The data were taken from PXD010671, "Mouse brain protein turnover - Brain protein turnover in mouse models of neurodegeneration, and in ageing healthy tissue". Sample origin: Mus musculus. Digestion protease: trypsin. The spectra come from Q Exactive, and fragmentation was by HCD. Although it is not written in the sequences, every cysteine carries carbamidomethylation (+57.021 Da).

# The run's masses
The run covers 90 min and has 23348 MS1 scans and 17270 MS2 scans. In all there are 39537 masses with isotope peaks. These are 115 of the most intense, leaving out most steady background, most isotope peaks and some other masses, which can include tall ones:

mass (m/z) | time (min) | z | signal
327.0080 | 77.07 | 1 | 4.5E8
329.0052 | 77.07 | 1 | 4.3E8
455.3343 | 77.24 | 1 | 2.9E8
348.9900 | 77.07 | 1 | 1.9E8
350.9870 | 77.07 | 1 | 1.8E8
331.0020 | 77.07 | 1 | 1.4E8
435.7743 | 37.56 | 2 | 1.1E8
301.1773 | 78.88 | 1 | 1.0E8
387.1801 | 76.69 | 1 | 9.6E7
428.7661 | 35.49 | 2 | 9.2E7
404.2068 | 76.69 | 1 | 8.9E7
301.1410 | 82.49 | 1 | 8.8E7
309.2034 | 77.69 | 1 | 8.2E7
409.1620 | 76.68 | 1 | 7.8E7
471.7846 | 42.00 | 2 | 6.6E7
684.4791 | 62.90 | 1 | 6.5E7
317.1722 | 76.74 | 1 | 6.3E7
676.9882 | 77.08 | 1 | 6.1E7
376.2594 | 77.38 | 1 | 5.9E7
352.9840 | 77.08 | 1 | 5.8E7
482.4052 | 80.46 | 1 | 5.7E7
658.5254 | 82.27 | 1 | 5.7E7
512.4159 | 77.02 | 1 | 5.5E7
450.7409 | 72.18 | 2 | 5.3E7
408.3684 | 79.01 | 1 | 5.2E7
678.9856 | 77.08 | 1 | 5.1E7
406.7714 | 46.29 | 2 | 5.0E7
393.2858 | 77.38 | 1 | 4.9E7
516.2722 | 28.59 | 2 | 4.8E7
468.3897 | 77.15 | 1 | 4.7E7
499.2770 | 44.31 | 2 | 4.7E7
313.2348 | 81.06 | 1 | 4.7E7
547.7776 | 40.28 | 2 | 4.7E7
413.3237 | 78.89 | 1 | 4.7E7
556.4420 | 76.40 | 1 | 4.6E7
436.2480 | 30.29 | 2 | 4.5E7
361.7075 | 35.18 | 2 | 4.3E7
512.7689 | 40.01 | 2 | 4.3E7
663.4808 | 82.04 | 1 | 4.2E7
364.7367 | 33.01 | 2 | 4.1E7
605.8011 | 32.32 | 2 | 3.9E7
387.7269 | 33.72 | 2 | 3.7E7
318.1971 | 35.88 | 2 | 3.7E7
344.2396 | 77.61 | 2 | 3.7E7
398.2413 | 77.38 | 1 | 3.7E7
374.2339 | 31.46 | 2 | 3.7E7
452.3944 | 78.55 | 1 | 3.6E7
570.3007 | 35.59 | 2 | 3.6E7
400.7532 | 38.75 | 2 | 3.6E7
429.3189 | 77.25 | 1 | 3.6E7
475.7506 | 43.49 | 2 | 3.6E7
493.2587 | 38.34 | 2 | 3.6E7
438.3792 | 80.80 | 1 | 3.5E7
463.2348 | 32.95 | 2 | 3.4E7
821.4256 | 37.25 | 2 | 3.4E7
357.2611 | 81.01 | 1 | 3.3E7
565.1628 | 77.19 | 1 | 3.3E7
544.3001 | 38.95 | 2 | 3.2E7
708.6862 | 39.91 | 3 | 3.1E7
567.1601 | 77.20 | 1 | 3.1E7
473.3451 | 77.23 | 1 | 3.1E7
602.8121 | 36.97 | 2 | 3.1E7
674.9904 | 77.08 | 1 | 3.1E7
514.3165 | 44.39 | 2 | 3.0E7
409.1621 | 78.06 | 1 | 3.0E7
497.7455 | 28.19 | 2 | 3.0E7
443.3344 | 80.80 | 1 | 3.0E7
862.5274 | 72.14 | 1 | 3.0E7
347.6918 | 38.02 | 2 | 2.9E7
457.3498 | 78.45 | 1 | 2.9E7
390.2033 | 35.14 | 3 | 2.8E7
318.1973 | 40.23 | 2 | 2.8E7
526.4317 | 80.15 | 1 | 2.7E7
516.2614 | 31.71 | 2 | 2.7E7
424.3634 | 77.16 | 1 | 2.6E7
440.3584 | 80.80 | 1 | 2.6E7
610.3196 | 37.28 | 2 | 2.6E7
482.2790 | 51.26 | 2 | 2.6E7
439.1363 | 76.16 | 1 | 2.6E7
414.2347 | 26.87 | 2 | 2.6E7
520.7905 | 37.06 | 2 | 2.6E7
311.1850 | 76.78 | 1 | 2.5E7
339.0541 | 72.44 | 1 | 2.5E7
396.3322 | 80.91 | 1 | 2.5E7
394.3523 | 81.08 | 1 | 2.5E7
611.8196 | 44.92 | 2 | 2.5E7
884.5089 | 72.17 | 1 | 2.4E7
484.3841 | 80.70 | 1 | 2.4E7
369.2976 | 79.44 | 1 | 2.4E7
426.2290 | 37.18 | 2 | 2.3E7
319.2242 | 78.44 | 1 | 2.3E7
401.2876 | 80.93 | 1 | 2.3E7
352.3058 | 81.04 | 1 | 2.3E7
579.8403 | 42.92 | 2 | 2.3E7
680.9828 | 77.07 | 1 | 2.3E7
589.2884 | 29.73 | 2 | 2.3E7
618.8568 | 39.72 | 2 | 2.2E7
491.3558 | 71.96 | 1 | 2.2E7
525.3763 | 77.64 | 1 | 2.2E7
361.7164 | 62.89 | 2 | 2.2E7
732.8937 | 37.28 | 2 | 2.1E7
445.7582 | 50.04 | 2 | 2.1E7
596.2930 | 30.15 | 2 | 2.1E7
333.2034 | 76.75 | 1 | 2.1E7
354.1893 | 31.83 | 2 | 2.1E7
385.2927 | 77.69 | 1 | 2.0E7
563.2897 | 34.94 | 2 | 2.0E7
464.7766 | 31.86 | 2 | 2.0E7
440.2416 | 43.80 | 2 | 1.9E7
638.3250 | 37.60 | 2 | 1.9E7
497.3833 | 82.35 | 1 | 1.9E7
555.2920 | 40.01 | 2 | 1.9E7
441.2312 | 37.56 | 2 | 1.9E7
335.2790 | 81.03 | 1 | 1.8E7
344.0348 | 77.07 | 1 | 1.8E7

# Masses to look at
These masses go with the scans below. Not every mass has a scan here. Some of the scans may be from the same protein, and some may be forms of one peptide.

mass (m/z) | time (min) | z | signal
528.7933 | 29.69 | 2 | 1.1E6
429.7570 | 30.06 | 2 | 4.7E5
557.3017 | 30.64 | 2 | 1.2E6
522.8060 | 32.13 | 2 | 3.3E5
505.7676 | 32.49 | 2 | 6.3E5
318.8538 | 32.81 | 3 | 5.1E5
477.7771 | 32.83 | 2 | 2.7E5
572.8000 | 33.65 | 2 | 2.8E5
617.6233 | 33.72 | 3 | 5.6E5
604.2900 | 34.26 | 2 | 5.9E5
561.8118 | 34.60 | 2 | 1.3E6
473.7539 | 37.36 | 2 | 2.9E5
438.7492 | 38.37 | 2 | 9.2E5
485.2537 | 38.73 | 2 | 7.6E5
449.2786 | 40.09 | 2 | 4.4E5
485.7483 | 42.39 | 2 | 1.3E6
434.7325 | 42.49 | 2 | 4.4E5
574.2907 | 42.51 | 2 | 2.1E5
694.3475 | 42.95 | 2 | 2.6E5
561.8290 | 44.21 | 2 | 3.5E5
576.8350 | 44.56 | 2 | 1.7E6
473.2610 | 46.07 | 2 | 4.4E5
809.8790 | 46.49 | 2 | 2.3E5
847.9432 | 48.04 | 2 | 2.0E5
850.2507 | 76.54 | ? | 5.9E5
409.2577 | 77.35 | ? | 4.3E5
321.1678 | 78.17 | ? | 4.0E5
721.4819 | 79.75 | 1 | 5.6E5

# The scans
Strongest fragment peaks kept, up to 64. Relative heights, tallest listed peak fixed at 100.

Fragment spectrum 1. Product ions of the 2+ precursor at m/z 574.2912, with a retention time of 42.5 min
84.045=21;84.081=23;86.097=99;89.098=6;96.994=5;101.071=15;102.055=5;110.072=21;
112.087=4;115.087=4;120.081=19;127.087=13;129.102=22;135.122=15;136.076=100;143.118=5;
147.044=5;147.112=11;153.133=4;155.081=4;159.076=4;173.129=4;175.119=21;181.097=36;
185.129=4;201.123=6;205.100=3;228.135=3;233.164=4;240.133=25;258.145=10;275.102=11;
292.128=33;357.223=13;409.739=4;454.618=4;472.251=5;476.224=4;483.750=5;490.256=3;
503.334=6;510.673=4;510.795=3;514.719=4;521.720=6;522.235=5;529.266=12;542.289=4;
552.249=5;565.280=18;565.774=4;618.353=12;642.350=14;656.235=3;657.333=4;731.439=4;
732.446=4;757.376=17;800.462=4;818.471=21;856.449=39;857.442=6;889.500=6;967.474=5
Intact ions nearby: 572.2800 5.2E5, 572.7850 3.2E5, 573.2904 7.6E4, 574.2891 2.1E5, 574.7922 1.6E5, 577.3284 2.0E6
Ranked matches:
* YQVDLGDGFK[Label:13C(6)] 99%
Protein: VPS10 domain-containing receptor SorCS2 (Sorcs2, Q9EPR5)
Explained peaks: 84.045 -> imm. Q-NH3, 86.097 -> imm. L/I, 101.071 -> imm. Q, 120.081 -> imm. F, 135.122 -> y1-H2O+, 136.076 -> imm. Y, 153.133 -> y1+, 228.135 -> internal QV, 275.102 -> b2-NH3+, 292.128 -> b2+, 357.223 -> y3+, 472.251 -> y4+, 483.750 -> y9-H2O++, 529.266 -> y5+, 565.280 -> parent-H2O++, 565.774 -> parent-NH3++, 642.350 -> y6+, 757.376 -> y7+, 856.449 -> y8+, 967.474 -> y9-NH3+

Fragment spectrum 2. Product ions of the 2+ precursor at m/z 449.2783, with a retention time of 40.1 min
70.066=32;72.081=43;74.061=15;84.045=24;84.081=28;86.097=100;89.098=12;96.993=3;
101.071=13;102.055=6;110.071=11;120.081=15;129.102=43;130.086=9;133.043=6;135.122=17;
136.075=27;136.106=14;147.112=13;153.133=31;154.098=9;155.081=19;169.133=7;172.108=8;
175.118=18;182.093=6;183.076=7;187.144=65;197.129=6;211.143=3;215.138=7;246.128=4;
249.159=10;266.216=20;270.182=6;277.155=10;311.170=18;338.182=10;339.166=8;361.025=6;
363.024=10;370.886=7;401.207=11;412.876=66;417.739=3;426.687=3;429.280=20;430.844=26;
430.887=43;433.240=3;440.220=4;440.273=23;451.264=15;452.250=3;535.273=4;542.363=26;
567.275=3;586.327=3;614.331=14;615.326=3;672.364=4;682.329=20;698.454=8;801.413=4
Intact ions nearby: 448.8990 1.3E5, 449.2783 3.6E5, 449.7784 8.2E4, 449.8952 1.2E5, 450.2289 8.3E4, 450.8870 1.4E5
Ranked matches:
* QAGVIYLK[Label:13C(6)] 99%
Protein: Importin-7 (Ipo7, Q9EPL8)
Explained peaks: 72.081 -> imm. V, 84.045 -> imm. Q-NH3, 86.097 -> imm. L/I, 101.071 -> a1+, 135.122 -> y1-H2O+, 136.075 -> imm. Y, 136.106 -> y1-NH3+, 153.133 -> y1+, 172.108 -> a2+, 182.093 -> b2-H2O+, 183.076 -> b2-NH3+, 266.216 -> y2+, 270.182 -> internal GVI, 338.182 -> b4-H2O+, 339.166 -> b4-NH3+, 429.280 -> y3+, 433.240 -> internal GVIY, 440.273 -> parent-H2O++, 451.264 -> b5-H2O+, 452.250 -> b5-NH3+, 542.363 -> y4+, 614.331 -> b6-H2O+, 698.454 -> y6+

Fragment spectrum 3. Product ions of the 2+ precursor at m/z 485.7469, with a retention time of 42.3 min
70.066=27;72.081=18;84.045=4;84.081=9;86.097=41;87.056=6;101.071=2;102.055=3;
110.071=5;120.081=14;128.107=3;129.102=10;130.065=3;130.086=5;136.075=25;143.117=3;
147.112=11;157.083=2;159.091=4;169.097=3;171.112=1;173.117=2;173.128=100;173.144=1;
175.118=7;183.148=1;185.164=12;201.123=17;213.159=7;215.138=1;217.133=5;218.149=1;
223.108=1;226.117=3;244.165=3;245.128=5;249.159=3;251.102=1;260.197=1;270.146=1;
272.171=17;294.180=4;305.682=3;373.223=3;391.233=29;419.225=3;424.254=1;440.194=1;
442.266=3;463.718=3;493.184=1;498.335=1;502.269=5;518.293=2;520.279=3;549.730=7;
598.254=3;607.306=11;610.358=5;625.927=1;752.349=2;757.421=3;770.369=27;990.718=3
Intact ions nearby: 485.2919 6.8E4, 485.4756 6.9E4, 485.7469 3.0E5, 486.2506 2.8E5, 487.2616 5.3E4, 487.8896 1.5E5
Ranked matches:
* SLYSEPFK 99%
Protein: Microtubule-associated protein 6 (Map6, Q7TSJ2)
Explained peaks: 70.066 -> imm. P, 84.045 -> imm. E-H2O, 84.081 -> imm. K-NH3, 86.097 -> imm. L/I, 102.055 -> imm. E, 120.081 -> imm. F, 129.102 -> y1-H2O+, 130.086 -> y1-NH3+, 136.075 -> imm. Y, 147.112 -> y1+, 173.128 -> a2+, 201.123 -> b2+, 217.133 -> internal PF-CO, 223.108 -> internal YS-CO, 245.128 -> internal PF, 251.102 -> internal YS, 294.180 -> y2+, 373.223 -> y3-H2O+, 391.233 -> y3+, 502.269 -> y4-H2O+, 520.279 -> y4+, 607.306 -> y5+, 770.369 -> y6+

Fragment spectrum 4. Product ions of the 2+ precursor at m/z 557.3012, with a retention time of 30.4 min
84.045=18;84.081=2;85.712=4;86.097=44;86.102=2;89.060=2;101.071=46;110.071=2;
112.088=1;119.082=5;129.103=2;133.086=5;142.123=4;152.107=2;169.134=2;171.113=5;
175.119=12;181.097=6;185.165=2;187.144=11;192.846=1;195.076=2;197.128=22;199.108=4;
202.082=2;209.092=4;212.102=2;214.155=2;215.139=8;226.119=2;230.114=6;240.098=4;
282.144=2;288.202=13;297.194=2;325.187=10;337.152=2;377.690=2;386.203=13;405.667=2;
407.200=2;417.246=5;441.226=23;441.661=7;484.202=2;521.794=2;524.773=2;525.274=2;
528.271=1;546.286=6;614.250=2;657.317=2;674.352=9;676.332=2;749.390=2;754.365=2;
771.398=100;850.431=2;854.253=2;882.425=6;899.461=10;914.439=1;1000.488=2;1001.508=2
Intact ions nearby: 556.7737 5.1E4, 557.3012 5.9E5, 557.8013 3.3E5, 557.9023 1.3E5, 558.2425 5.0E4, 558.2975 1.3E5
Ranked matches:
* LTQPQEEIR 99%
Protein: Protein ELFN1 (Elfn1, Q8C8T7)
Explained peaks: 84.045 -> imm. E-H2O, 86.097 -> imm. L/I, 101.071 -> imm. Q, 112.088 -> imm. R-NH3, 175.119 -> y1+, 187.144 -> a2+, 197.128 -> b2-H2O+, 212.102 -> internal TQ-H2O, 215.139 -> b2+, 226.119 -> internal QP, 230.114 -> internal TQ, 288.202 -> y2+, 325.187 -> b3-H2O+, 377.690 -> y6-NH3++, 386.203 -> y6++, 417.246 -> y3+, 441.226 -> y7-H2O++, 484.202 -> internal PQEE, 528.271 -> y4-H2O+, 546.286 -> y4+, 657.317 -> y5-NH3+, 674.352 -> y5+, 754.365 -> y6-NH3+, 771.398 -> y6+, 882.425 -> y7-NH3+, 899.461 -> y7+

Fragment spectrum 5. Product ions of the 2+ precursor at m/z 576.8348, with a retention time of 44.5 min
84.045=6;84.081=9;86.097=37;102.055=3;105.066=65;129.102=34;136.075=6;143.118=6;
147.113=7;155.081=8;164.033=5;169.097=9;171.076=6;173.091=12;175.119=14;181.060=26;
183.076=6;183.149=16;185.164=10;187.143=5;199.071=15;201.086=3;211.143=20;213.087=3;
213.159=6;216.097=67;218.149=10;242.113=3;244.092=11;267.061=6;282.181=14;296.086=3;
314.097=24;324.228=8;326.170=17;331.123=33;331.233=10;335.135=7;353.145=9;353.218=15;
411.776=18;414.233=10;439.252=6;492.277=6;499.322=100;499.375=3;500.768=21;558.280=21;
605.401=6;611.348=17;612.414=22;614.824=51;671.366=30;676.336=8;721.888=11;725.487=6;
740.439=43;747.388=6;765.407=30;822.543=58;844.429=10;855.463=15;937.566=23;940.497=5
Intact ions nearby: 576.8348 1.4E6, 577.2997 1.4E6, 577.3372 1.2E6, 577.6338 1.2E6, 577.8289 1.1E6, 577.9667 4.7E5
Ranked matches:
* SQDPIIPALAK 99%
Protein: Microtubule-associated protein 6 (Map6, Q7TSJ2)
Explained peaks: 84.045 -> imm. Q-NH3, 84.081 -> imm. K-NH3, 86.097 -> imm. L/I, 129.102 -> y1-H2O+, 147.113 -> y1+, 199.071 -> b2-NH3+, 216.097 -> b2+, 218.149 -> y2+, 282.181 -> internal IPA, 314.097 -> b3-NH3+, 324.228 -> internal PII, 326.170 -> internal DPI, 331.123 -> b3+, 331.233 -> y3+, 353.218 -> internal PALA, 411.776 -> y8++, 439.252 -> internal DPII, 499.322 -> y5+, 605.401 -> internal PIIPAL, 725.487 -> y7+, 822.543 -> y8+, 937.566 -> y9+

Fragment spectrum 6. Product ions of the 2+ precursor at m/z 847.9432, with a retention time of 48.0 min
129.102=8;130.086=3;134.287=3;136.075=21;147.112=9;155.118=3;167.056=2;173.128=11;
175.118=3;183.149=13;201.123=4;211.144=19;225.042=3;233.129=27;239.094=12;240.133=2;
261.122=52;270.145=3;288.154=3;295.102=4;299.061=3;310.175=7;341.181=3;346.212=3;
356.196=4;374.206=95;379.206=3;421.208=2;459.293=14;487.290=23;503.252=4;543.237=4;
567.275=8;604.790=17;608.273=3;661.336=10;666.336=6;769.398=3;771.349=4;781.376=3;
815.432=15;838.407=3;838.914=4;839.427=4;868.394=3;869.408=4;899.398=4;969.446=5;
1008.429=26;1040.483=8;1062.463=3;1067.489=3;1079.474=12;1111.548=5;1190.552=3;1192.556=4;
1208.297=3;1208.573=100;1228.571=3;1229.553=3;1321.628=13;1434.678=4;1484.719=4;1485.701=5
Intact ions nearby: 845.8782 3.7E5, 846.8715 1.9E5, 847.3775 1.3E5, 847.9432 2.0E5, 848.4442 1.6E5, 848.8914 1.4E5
Ranked matches:
* IPYLPAATSDVEQYK 90%
Protein: Protein ELFN1 (Elfn1, Q8C8T7)
Explained peaks: 129.102 -> y1-H2O+, 130.086 -> y1-NH3+, 136.075 -> imm. Y, 147.112 -> y1+, 183.149 -> a2+, 211.144 -> b2+, 233.129 -> internal PY-CO, 240.133 -> internal PAA, 261.122 -> internal PY, 310.175 -> y2+, 341.181 -> internal PAAT, 346.212 -> a3+, 356.196 -> b3-H2O+, 374.206 -> b3+, 421.208 -> y3-NH3+, 459.293 -> a4+, 487.290 -> b4+, 543.237 -> internal PAATSD, 567.275 -> y4+, 604.790 -> y11++, 661.336 -> y12++, 666.336 -> y5+, 781.376 -> y6+, 839.427 -> parent-NH3++, 868.394 -> y7+, 969.446 -> y8+, 1040.483 -> y9+, 1190.552 -> y11-H2O+, 1208.573 -> y11+, 1484.719 -> y13+

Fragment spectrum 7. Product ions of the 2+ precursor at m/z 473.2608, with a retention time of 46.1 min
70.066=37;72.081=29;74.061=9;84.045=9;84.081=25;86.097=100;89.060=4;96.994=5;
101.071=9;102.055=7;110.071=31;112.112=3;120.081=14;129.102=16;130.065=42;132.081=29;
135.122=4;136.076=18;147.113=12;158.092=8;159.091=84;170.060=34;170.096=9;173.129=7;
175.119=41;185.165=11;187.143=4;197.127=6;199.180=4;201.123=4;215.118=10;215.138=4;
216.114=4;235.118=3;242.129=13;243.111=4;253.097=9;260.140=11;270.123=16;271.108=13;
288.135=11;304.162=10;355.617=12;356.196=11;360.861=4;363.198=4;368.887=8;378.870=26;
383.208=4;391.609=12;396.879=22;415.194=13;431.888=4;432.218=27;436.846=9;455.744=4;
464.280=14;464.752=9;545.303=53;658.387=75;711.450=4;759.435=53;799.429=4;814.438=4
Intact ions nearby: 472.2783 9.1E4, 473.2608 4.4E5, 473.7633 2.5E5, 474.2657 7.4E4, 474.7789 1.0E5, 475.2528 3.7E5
Ranked matches:
* WTLLQER 99%
Protein: VPS10 domain-containing receptor SorCS2 (Sorcs2, Q9EPR5) (or a close relative)
Explained peaks: 74.061 -> imm. T, 84.045 -> imm. E-H2O, 86.097 -> imm. L/I, 101.071 -> imm. Q, 102.055 -> imm. E, 158.092 -> y1-NH3+, 159.091 -> imm. W, 175.119 -> y1+, 187.143 -> internal TL-CO, 197.127 -> internal TL-H2O, 215.138 -> internal TL, 260.140 -> a2+, 270.123 -> b2-H2O+, 288.135 -> b2+, 304.162 -> y2+, 383.208 -> b3-H2O+, 415.194 -> y3-NH3+, 432.218 -> y3+, 464.752 -> parent-NH3++, 545.303 -> y4+, 658.387 -> y5+, 759.435 -> y6+

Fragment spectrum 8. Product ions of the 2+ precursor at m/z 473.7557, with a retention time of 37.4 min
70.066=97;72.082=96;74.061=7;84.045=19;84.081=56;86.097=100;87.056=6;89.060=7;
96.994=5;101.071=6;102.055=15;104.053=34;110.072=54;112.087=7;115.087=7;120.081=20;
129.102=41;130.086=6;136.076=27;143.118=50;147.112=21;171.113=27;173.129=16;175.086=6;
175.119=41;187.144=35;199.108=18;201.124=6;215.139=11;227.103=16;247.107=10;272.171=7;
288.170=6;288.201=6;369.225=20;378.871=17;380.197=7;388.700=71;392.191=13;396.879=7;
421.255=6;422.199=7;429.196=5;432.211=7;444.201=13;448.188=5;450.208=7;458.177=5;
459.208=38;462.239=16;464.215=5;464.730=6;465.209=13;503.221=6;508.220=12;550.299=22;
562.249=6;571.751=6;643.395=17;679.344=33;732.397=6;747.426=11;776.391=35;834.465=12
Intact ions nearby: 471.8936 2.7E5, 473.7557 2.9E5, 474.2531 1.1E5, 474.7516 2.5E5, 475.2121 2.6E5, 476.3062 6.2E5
Ranked matches:
* VAPEEFVR 98%
Protein: Glutamate receptor ionotropic, kainate 4 (Grik4, Q8BMF5)
Explained peaks: 70.066 -> imm. P, 72.082 -> imm. V, 84.045 -> imm. E-H2O, 102.055 -> imm. E, 112.087 -> imm. R-NH3, 120.081 -> imm. F, 143.118 -> a2+, 171.113 -> b2+, 175.119 -> y1+, 388.700 -> y6++, 421.255 -> y3+, 550.299 -> y4+, 679.344 -> y5+, 776.391 -> y6+

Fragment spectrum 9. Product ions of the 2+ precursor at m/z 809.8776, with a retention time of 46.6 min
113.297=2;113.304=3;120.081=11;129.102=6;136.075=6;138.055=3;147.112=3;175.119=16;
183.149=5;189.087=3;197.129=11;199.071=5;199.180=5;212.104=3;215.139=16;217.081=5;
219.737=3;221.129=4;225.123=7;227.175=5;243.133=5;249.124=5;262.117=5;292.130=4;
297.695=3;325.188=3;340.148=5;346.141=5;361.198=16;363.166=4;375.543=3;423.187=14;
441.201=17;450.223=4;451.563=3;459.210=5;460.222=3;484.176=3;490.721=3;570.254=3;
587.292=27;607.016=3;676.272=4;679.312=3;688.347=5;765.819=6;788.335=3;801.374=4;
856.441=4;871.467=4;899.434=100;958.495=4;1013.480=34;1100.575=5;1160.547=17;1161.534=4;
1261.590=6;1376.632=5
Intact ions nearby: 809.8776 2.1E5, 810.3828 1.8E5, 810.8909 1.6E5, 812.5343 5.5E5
Ranked matches:
* ELDTFNPNTPEWR 99%
Protein: VPS10 domain-containing receptor SorCS2 (Sorcs2, Q9EPR5)
Explained peaks: 120.081 -> imm. F, 175.119 -> y1+, 189.087 -> internal DT-CO, 199.071 -> internal DT-H2O, 212.104 -> internal NP, 215.139 -> a2+, 217.081 -> internal DT, 221.129 -> internal TF-CO, 225.123 -> b2-H2O+, 243.133 -> b2+, 249.124 -> internal TF, 262.117 -> internal FN, 340.148 -> b3-H2O+, 361.198 -> y2+, 363.166 -> internal TFN, 441.201 -> b4-H2O+, 450.223 -> y7++, 459.210 -> b4+, 460.222 -> internal TFNP, 587.292 -> y4+, 688.347 -> y5+, 801.374 -> parent-NH3++, 899.434 -> y7+, 1013.480 -> y8+, 1160.547 -> y9+, 1261.590 -> y10+, 1376.632 -> y11+

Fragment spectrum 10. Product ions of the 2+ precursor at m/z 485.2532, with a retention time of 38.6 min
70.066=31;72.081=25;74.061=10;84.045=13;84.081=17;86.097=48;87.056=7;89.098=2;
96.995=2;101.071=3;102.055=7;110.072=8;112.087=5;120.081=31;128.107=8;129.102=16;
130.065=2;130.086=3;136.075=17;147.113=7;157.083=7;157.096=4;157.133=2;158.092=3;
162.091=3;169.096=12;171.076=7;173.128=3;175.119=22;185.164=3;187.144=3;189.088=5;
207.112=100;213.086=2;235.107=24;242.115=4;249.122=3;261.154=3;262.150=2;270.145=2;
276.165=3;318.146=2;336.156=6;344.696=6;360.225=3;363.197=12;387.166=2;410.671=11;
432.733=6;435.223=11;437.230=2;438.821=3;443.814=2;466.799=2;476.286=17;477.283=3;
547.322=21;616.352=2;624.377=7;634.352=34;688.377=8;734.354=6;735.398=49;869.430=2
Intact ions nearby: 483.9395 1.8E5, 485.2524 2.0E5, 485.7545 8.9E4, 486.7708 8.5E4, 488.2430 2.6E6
Ranked matches:
* SFTSALTSR 99%
Protein: VPS10 domain-containing receptor SorCS2 (Sorcs2, Q9EPR5)
Explained peaks: 74.061 -> imm. T, 86.097 -> imm. L/I, 112.087 -> imm. R-NH3, 120.081 -> imm. F, 158.092 -> y1-NH3+, 171.076 -> internal TS-H2O, 175.119 -> y1+, 189.088 -> internal TS, 207.112 -> a2+, 235.107 -> b2+, 249.122 -> internal FT, 262.150 -> y2+, 318.146 -> b3-H2O+, 336.156 -> b3+, 363.197 -> y3+, 432.733 -> y8-H2O++, 476.286 -> y4+, 547.322 -> y5+, 616.352 -> y6-H2O+, 634.352 -> y6+, 735.398 -> y7+

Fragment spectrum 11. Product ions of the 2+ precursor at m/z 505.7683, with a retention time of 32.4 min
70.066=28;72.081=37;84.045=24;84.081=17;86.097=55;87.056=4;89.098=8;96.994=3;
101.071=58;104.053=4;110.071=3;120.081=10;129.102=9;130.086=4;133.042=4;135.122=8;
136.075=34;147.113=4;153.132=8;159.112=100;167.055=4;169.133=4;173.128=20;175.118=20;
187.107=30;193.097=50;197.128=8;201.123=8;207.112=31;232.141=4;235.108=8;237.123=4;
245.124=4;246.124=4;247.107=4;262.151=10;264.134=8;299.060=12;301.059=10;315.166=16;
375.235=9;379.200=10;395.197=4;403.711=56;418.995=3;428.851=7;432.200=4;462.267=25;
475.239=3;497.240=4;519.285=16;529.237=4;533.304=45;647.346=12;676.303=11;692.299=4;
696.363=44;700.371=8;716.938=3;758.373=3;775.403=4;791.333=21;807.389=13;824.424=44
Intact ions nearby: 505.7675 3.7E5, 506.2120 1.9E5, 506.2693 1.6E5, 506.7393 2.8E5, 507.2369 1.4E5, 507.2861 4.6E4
Ranked matches:
* SVQYASLSR 99%
Protein: Protein ELFN1 (Elfn1, Q8C8T7)
Explained peaks: 72.081 -> imm. V, 84.045 -> imm. Q-NH3, 86.097 -> imm. L/I, 101.071 -> imm. Q, 136.075 -> imm. Y, 159.112 -> a2+, 173.128 -> internal SL-CO, 175.118 -> y1+, 187.107 -> b2+, 201.123 -> internal SL, 207.112 -> internal YA-CO, 235.108 -> internal YA, 245.124 -> y2-NH3+, 262.151 -> y2+, 315.166 -> b3+, 375.235 -> y3+, 403.711 -> y7-H2O++, 462.267 -> y4+, 533.304 -> y5+, 696.363 -> y6+, 807.389 -> y7-NH3+, 824.424 -> y7+

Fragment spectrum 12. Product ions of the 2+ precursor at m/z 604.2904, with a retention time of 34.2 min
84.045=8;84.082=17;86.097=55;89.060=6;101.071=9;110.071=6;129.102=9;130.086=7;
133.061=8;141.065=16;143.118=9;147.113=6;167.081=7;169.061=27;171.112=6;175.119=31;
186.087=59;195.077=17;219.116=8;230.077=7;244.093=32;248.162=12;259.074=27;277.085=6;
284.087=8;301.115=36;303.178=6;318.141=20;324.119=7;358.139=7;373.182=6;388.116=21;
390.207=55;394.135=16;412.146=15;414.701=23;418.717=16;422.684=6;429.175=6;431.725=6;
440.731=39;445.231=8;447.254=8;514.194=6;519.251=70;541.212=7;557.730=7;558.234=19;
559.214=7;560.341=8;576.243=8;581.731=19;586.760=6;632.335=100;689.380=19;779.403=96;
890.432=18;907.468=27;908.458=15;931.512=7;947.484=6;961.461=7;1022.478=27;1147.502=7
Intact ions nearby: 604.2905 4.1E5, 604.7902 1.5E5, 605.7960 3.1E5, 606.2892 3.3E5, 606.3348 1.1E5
Ranked matches:
* ANDQFLESQR 99%
Protein: Rab GTPase-binding effector protein 1 (Rabep1, O35551)
Explained peaks: 84.045 -> imm. E-H2O, 86.097 -> imm. L/I, 101.071 -> imm. Q, 169.061 -> b2-NH3+, 175.119 -> y1+, 186.087 -> b2+, 230.077 -> internal ND, 244.093 -> internal DQ, 284.087 -> b3-NH3+, 301.115 -> b3+, 303.178 -> y2+, 358.139 -> internal NDQ, 373.182 -> y3-NH3+, 390.207 -> y3+, 412.146 -> b4-NH3+, 429.175 -> b4+, 445.231 -> y7-H2O++, 519.251 -> y4+, 558.234 -> b5-H2O+, 559.214 -> b5-NH3+, 576.243 -> b5+, 632.335 -> y5+, 779.403 -> y6+, 890.432 -> y7-NH3+, 907.468 -> y7+, 1022.478 -> y8+

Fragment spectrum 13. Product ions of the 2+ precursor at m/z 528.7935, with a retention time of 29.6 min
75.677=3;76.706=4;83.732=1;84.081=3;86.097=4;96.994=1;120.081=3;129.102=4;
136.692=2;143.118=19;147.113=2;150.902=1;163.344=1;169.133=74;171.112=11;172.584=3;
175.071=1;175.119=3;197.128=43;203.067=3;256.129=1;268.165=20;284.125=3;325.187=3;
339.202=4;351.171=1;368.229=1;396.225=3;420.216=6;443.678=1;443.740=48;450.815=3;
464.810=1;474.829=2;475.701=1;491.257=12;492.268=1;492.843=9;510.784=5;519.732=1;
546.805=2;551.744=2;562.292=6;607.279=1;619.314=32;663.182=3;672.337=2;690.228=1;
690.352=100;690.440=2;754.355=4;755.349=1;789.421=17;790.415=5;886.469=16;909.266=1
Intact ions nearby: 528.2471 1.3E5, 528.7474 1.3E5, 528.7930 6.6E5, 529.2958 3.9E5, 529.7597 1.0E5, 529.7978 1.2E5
Ranked matches:
* AVPVAGAASASR 99%
Protein: VPS10 domain-containing receptor SorCS2 (Sorcs2, Q9EPR5)
Explained peaks: 143.118 -> a2+, 169.133 -> internal VP-CO, 171.112 -> b2+, 175.119 -> y1+, 197.128 -> internal VP, 268.165 -> b3+, 325.187 -> internal PVAG, 396.225 -> internal PVAGA, 420.216 -> y4+, 443.740 -> y10++, 491.257 -> y5+, 562.292 -> y6+, 619.314 -> y7+, 672.337 -> y8-H2O+, 690.352 -> y8+, 789.421 -> y9+, 886.469 -> y10+

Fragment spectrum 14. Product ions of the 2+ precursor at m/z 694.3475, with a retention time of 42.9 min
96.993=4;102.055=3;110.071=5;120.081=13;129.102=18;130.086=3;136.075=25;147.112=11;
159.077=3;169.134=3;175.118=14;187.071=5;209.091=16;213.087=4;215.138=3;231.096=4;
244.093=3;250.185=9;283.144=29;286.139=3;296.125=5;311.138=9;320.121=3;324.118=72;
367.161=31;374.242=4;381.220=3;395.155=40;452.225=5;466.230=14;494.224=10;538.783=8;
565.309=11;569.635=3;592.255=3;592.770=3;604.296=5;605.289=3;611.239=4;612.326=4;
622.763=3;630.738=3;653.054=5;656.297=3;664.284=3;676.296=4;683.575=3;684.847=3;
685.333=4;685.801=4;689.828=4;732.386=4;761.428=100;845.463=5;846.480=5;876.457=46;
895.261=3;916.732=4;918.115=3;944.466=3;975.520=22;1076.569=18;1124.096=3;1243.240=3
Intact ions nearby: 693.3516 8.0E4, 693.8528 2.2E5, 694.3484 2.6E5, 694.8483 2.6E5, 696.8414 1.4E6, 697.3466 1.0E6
Ranked matches:
* EPDAVDPVLNYR 99%
Protein: MAM domain-containing glycosylphosphatidylinositol anchor protein 1 (Mdga1, Q0PMG2)
Explained peaks: 102.055 -> a1+, 136.075 -> imm. Y, 159.077 -> internal DA-CO, 175.118 -> y1+, 187.071 -> internal DA, 209.091 -> b2-H2O+, 213.087 -> internal PD, 286.139 -> internal DAV, 324.118 -> b3-H2O+, 381.220 -> y6++, 395.155 -> b4-H2O+, 452.225 -> y3+, 494.224 -> b5-H2O+, 565.309 -> y4+, 685.333 -> parent-H2O++, 761.428 -> y6+, 876.457 -> y7+, 975.520 -> y8+

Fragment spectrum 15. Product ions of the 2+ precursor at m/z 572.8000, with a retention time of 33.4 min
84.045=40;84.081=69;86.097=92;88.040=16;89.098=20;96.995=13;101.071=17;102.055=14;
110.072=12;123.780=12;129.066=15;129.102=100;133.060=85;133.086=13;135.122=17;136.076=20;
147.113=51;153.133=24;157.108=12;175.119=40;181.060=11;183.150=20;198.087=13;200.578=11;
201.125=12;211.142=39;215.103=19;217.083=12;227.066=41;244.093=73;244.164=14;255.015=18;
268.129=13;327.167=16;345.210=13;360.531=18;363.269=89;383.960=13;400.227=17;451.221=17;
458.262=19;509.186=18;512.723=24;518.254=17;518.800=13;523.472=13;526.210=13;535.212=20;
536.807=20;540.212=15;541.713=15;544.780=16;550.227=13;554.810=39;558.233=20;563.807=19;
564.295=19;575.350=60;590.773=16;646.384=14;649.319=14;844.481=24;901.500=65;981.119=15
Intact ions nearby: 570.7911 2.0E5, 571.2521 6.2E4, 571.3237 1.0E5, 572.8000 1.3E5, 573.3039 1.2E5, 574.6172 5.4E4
Ranked matches:
* DQGPTAPDPLK[Label:13C(6)] 99%
Protein: Microtubule-associated protein 6 (Map6, Q7TSJ2)
Explained peaks: 84.045 -> imm. Q-NH3, 86.097 -> imm. L/I, 88.040 -> a1+, 101.071 -> imm. Q, 135.122 -> y1-H2O+, 153.133 -> y1+, 227.066 -> b2-NH3+, 244.093 -> b2+, 327.167 -> internal GPTA, 363.269 -> y3+, 564.295 -> parent-NH3++, 575.350 -> y5+, 646.384 -> y6+, 844.481 -> y8+, 901.500 -> y9+

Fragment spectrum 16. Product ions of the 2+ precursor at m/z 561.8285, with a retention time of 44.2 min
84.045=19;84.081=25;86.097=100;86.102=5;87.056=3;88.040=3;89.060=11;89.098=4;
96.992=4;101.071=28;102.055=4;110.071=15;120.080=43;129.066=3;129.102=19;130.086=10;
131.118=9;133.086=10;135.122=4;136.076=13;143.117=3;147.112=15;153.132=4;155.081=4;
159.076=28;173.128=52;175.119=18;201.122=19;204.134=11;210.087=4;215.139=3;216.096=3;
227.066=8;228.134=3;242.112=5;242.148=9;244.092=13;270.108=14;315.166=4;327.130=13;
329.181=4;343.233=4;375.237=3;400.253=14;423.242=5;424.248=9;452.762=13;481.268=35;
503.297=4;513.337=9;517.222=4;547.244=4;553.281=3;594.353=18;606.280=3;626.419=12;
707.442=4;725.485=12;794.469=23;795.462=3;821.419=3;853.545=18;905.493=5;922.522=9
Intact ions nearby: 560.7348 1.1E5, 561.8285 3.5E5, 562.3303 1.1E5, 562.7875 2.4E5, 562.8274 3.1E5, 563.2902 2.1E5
Ranked matches:
* [Delta:H(2)C(2)]-DQGAVLLGPVK 90%
Protein: Microtubule-associated protein 6 (Map6, Q7TSJ2)
Explained peaks: 84.045 -> imm. Q-NH3, 84.081 -> imm. K-NH3, 86.097 -> imm. L/I, 88.040 -> imm. D, 101.071 -> imm. Q, 129.102 -> y1-H2O+, 130.086 -> y1-NH3+, 147.112 -> y1+, 228.134 -> internal GAV, 242.112 -> a2+, 270.108 -> b2+, 327.130 -> b3+, 343.233 -> y3+, 400.253 -> y4+, 513.337 -> y5+, 626.419 -> y6+, 725.485 -> y7+, 853.545 -> y9+

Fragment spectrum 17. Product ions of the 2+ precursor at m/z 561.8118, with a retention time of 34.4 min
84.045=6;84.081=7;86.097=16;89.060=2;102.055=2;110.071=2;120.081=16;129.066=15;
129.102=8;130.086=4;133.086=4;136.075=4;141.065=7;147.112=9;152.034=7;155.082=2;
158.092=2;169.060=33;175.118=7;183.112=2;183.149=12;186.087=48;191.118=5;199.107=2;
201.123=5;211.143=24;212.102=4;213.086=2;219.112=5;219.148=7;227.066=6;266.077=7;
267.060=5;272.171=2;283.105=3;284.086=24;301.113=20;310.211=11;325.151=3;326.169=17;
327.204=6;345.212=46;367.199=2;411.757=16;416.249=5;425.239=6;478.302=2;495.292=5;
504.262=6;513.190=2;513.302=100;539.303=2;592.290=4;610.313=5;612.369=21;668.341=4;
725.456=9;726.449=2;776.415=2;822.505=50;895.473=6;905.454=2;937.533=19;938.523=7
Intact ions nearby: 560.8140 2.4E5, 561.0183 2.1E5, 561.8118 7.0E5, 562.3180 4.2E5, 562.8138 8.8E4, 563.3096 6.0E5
Ranked matches:
* GQDPLVPAPTK 99%
Protein: Microtubule-associated protein 6 (Map6, Q7TSJ2)
Explained peaks: 84.045 -> imm. Q-NH3, 84.081 -> imm. K-NH3, 86.097 -> imm. L/I, 129.102 -> y1-H2O+, 130.086 -> y1-NH3+, 147.112 -> y1+, 158.092 -> a2+, 169.060 -> b2-NH3+, 183.149 -> internal PL-CO, 186.087 -> b2+, 199.107 -> internal PT, 211.143 -> internal PL, 213.086 -> internal DP, 283.105 -> b3-H2O+, 284.086 -> b3-NH3+, 301.113 -> b3+, 310.211 -> internal PLV, 326.169 -> internal DPL, 327.204 -> y3-H2O+, 345.212 -> y3+, 367.199 -> internal PAPT, 411.757 -> y8++, 416.249 -> y4+, 425.239 -> internal DPLV, 478.302 -> internal PLVPA, 495.292 -> y5-H2O+, 513.302 -> y5+, 610.313 -> b6+, 612.369 -> y6+, 725.456 -> y7+, 822.505 -> y8+, 937.533 -> y9+

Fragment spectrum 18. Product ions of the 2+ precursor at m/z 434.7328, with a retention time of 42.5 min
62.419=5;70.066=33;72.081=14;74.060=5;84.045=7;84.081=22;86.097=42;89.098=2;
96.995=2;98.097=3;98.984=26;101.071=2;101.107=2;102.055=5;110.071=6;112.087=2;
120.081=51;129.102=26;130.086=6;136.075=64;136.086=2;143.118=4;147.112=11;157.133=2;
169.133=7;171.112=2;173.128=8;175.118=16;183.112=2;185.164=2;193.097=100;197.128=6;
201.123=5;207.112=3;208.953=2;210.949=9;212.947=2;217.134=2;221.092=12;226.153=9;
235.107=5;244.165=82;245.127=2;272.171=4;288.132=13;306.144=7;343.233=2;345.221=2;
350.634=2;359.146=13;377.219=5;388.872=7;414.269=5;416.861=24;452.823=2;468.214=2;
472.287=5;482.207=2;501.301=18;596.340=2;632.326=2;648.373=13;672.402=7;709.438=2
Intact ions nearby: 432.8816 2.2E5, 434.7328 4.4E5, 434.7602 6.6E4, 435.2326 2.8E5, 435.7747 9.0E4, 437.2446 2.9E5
Ranked matches:
* GYFSAVPK 99%
Protein: Rab GTPase-activating protein 1 (Rabgap1, A2AWA9)
Explained peaks: 70.066 -> imm. P, 72.081 -> imm. V, 84.081 -> imm. K-NH3, 101.107 -> imm. K, 120.081 -> imm. F, 129.102 -> y1-H2O+, 130.086 -> y1-NH3+, 136.075 -> imm. Y, 143.118 -> internal AV-CO, 147.112 -> y1+, 169.133 -> internal VP-CO, 171.112 -> internal AV, 193.097 -> a2+, 197.128 -> internal VP, 207.112 -> internal FS-CO, 221.092 -> b2+, 226.153 -> y2-H2O+, 235.107 -> internal FS, 244.165 -> y2+, 288.132 -> internal FSA-H2O, 306.144 -> internal FSA, 343.233 -> y3+, 414.269 -> y4+, 501.301 -> y5+, 648.373 -> y6+

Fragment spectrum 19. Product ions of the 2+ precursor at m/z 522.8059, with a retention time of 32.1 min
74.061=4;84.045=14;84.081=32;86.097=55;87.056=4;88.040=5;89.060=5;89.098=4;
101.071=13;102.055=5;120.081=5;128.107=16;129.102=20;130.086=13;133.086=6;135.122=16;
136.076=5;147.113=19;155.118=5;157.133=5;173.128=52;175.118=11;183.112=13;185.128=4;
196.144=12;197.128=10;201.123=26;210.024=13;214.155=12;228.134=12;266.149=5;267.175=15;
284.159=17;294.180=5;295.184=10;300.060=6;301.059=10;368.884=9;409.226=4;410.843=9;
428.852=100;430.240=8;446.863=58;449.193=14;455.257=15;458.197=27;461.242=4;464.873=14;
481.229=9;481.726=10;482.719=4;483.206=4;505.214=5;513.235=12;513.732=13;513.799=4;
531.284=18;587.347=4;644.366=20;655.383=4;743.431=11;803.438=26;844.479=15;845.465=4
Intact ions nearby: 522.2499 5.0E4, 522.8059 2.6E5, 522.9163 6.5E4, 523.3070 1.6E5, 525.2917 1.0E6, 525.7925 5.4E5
Ranked matches:
* VTTVITYNK[Label:13C(6)] 99%
Protein: VPS10 domain-containing receptor SorCS2 (Sorcs2, Q9EPR5)
Explained peaks: 74.061 -> imm. T, 86.097 -> imm. L/I, 87.056 -> imm. N, 135.122 -> y1-H2O+, 136.076 -> imm. Y, 173.128 -> a2+, 183.112 -> b2-H2O+, 201.123 -> b2+, 266.149 -> y4++, 267.175 -> y2+, 284.159 -> b3-H2O+, 430.240 -> y3+, 513.799 -> parent-H2O++, 531.284 -> y4+, 644.366 -> y5+, 743.431 -> y6+, 844.479 -> y7+

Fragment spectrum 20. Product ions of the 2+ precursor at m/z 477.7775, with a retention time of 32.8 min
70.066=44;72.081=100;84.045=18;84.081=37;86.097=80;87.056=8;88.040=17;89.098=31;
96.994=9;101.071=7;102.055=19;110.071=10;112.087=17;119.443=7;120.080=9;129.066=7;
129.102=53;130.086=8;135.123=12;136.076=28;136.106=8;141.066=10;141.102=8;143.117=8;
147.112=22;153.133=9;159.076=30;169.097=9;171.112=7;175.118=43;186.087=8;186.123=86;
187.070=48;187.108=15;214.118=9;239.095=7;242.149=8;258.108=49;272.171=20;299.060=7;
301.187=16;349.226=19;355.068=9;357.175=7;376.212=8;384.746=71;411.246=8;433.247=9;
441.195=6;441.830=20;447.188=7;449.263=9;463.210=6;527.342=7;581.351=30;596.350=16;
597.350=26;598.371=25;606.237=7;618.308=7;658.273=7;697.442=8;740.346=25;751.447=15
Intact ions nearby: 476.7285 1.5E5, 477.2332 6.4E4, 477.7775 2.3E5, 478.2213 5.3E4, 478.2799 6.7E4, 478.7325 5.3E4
Ranked matches:
* GEAVAVRPR 99%
Protein: VPS10 domain-containing receptor SorCS2 (Sorcs2, Q9EPR5)
Explained peaks: 70.066 -> imm. P, 72.081 -> imm. V, 84.045 -> imm. E-H2O, 102.055 -> imm. E, 112.087 -> imm. R-NH3, 143.117 -> internal AV-CO, 159.076 -> a2+, 171.112 -> internal AV, 175.118 -> y1+, 187.070 -> b2+, 242.149 -> internal AVA, 258.108 -> b3+, 272.171 -> y2+, 349.226 -> y6++, 357.175 -> b4+, 384.746 -> y7++, 411.246 -> y3-NH3+, 449.263 -> y8++, 527.342 -> y4+, 581.351 -> y5-NH3+, 598.371 -> y5+, 697.442 -> y6+, 751.447 -> y7-NH3+

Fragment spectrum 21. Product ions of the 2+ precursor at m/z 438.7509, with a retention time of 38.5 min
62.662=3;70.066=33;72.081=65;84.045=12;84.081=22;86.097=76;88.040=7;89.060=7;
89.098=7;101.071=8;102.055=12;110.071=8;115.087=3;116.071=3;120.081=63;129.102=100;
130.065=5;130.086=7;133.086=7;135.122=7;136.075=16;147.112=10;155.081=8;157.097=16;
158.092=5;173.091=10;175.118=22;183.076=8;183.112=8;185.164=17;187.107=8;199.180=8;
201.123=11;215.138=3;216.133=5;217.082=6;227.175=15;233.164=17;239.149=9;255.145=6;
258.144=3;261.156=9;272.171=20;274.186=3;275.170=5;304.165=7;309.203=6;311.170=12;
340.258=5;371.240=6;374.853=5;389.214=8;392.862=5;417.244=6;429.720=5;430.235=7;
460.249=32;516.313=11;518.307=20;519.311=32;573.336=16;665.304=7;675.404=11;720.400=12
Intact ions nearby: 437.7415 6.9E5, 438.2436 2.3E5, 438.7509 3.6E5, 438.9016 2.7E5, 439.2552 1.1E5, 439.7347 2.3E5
Ranked matches:
* GVFLANQK 99%
Protein: VPS10 domain-containing receptor SorCS2 (Sorcs2, Q9EPR5)
Explained peaks: 72.081 -> imm. V, 84.045 -> imm. Q-NH3, 84.081 -> imm. K-NH3, 86.097 -> imm. L/I, 101.071 -> imm. Q, 120.081 -> imm. F, 129.102 -> a2+, 130.086 -> y1-NH3+, 147.112 -> y1+, 157.097 -> b2+, 233.164 -> internal FL-CO, 258.144 -> y2-NH3+, 261.156 -> internal FL, 275.170 -> y2+, 304.165 -> b3+, 389.214 -> y3+, 417.244 -> b4+, 430.235 -> parent-NH3++, 460.249 -> y4+, 573.336 -> y5+, 720.400 -> y6+

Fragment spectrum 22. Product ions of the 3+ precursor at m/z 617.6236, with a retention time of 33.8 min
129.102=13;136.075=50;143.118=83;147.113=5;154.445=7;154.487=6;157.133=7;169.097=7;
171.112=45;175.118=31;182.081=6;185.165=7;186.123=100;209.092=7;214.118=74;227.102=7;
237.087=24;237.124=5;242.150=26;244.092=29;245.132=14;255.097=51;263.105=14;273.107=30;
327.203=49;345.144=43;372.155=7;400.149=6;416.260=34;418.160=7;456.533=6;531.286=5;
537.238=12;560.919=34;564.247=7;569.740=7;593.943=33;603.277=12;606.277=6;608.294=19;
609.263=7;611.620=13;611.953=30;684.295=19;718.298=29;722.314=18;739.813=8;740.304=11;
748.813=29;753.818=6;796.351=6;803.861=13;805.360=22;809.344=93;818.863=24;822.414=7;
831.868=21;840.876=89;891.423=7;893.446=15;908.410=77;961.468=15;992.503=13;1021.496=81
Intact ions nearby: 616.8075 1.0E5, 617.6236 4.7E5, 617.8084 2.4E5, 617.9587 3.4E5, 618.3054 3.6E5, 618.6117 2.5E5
Ranked matches:
* AVAIETQPAQGESDAVAR plus a calcium ion in place of two protons (+37.947 Da), site not determined 40%
Protein: Microtubule-associated protein 6 (Map6, Q7TSJ2), if the peptide is right
Explained peaks: 143.118 -> a2+, 171.112 -> b2+, 175.118 -> y1+, 242.150 -> b3+, 416.260 -> y4+, 531.286 -> y5+, 537.238 -> y15+++, 560.919 -> y16+++, 569.740 -> y11++, 593.943 -> y17+++, 611.620 -> parent-H2O+++, 684.295 -> y13++, 739.813 -> y14-H2O++, 740.304 -> y14-NH3++, 748.813 -> y14++, 796.351 -> y15-H2O++, 805.360 -> y15++, 831.868 -> y16-H2O++, 840.876 -> y16++, 992.503 -> b10-NH3+

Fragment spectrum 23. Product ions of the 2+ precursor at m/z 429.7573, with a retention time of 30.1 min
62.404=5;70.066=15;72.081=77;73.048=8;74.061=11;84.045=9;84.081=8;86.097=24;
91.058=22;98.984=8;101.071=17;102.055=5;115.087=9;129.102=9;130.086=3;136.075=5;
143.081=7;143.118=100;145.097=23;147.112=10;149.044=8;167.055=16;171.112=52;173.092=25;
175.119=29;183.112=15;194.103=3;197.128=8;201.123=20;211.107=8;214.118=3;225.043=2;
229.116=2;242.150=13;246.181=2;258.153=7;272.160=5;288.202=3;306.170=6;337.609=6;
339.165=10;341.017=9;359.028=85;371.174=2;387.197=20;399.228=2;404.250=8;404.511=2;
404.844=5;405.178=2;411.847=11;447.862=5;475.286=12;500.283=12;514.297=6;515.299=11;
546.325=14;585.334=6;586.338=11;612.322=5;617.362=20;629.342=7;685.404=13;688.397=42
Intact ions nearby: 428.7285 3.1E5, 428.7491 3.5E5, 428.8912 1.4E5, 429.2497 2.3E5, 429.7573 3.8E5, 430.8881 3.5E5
Ranked matches:
* AVAAAAGSLK 99%
Protein: Protein ELFN1 (Elfn1, Q8C8T7)
Explained peaks: 72.081 -> imm. V, 84.081 -> imm. K-NH3, 86.097 -> imm. L/I, 115.087 -> internal AA-CO, 129.102 -> y1-H2O+, 130.086 -> y1-NH3+, 143.081 -> internal AA, 143.118 -> a2+, 147.112 -> y1+, 171.112 -> b2+, 183.112 -> internal SL-H2O, 201.123 -> internal SL, 214.118 -> internal AAA, 242.150 -> b3+, 404.250 -> y4+, 475.286 -> y5+, 546.325 -> y6+, 617.362 -> y7+, 688.397 -> y8+

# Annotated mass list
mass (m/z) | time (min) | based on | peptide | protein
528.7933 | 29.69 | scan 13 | AVPVAGAASASR | Sorcs2
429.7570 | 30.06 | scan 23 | AVAAAAGSLK | Elfn1
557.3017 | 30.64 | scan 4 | LTQPQEEIR | Elfn1
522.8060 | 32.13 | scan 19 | VTTVITYNK[Label:13C(6)] | Sorcs2
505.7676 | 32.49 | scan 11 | SVQYASLSR | Elfn1
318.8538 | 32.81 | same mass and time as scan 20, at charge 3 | GEAVAVRPR | Sorcs2
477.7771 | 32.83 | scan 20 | GEAVAVRPR | Sorcs2
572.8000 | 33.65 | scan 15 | DQGPTAPDPLK[Label:13C(6)] | Map6
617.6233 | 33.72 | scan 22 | AVAIETQPAQGESDAVAR with a calcium ion in place of two protons (+37.947 Da) (unlocalised) (only a guess) | Map6, if the peptide is right
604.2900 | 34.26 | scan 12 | ANDQFLESQR | Rabep1
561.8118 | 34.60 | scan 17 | GQDPLVPAPTK | Map6
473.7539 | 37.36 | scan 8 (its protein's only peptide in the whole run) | VAPEEFVR | Grik4 (rests on one peptide)
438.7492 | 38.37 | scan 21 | GVFLANQK | Sorcs2
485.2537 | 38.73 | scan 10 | SFTSALTSR | Sorcs2
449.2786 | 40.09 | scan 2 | QAGVIYLK[Label:13C(6)] | Ipo7
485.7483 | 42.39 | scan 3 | SLYSEPFK | Map6
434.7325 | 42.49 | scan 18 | GYFSAVPK | Rabgap1
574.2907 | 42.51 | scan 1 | YQVDLGDGFK[Label:13C(6)] | Sorcs2
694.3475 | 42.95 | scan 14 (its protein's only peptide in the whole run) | EPDAVDPVLNYR | Mdga1 (rests on one peptide)
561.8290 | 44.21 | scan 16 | [Delta:H(2)C(2)]-DQGAVLLGPVK | Map6
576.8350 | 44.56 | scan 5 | SQDPIIPALAK | Map6
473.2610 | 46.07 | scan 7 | WTLLQER | Sorcs2 (or a close relative)
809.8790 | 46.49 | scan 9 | ELDTFNPNTPEWR | Sorcs2
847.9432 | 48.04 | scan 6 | IPYLPAATSDVEQYK | Elfn1
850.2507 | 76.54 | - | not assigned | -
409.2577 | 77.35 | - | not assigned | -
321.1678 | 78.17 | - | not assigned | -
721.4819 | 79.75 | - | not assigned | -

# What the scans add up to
- Scans 1, 7, 9, 10, 13, 19, 20 and 21: 8 peptides of VPS10 domain-containing receptor SorCS2 (Sorcs2, Q9EPR5). These scans cover residues 118-129, 282-288, 453-460, 465-473, 689-697, 789-797, 816-825 and 969-981 of its 1159 residues. 1 of the peptides could also come from a close relative.
- Scans 3, 5, 15, 16 and 17: 5 peptides of Microtubule-associated protein 6 (Map6, Q7TSJ2). These scans cover residues 491-498, 641-651, 808-818 and 852-873 of its 906 residues. Scan 22 may belong here too.
- Scans 4, 6, 11 and 23: 4 peptides of Protein ELFN1 (Elfn1, Q8C8T7). These scans cover residues 74-82, 359-367, 453-462 and 496-510 of its 828 residues.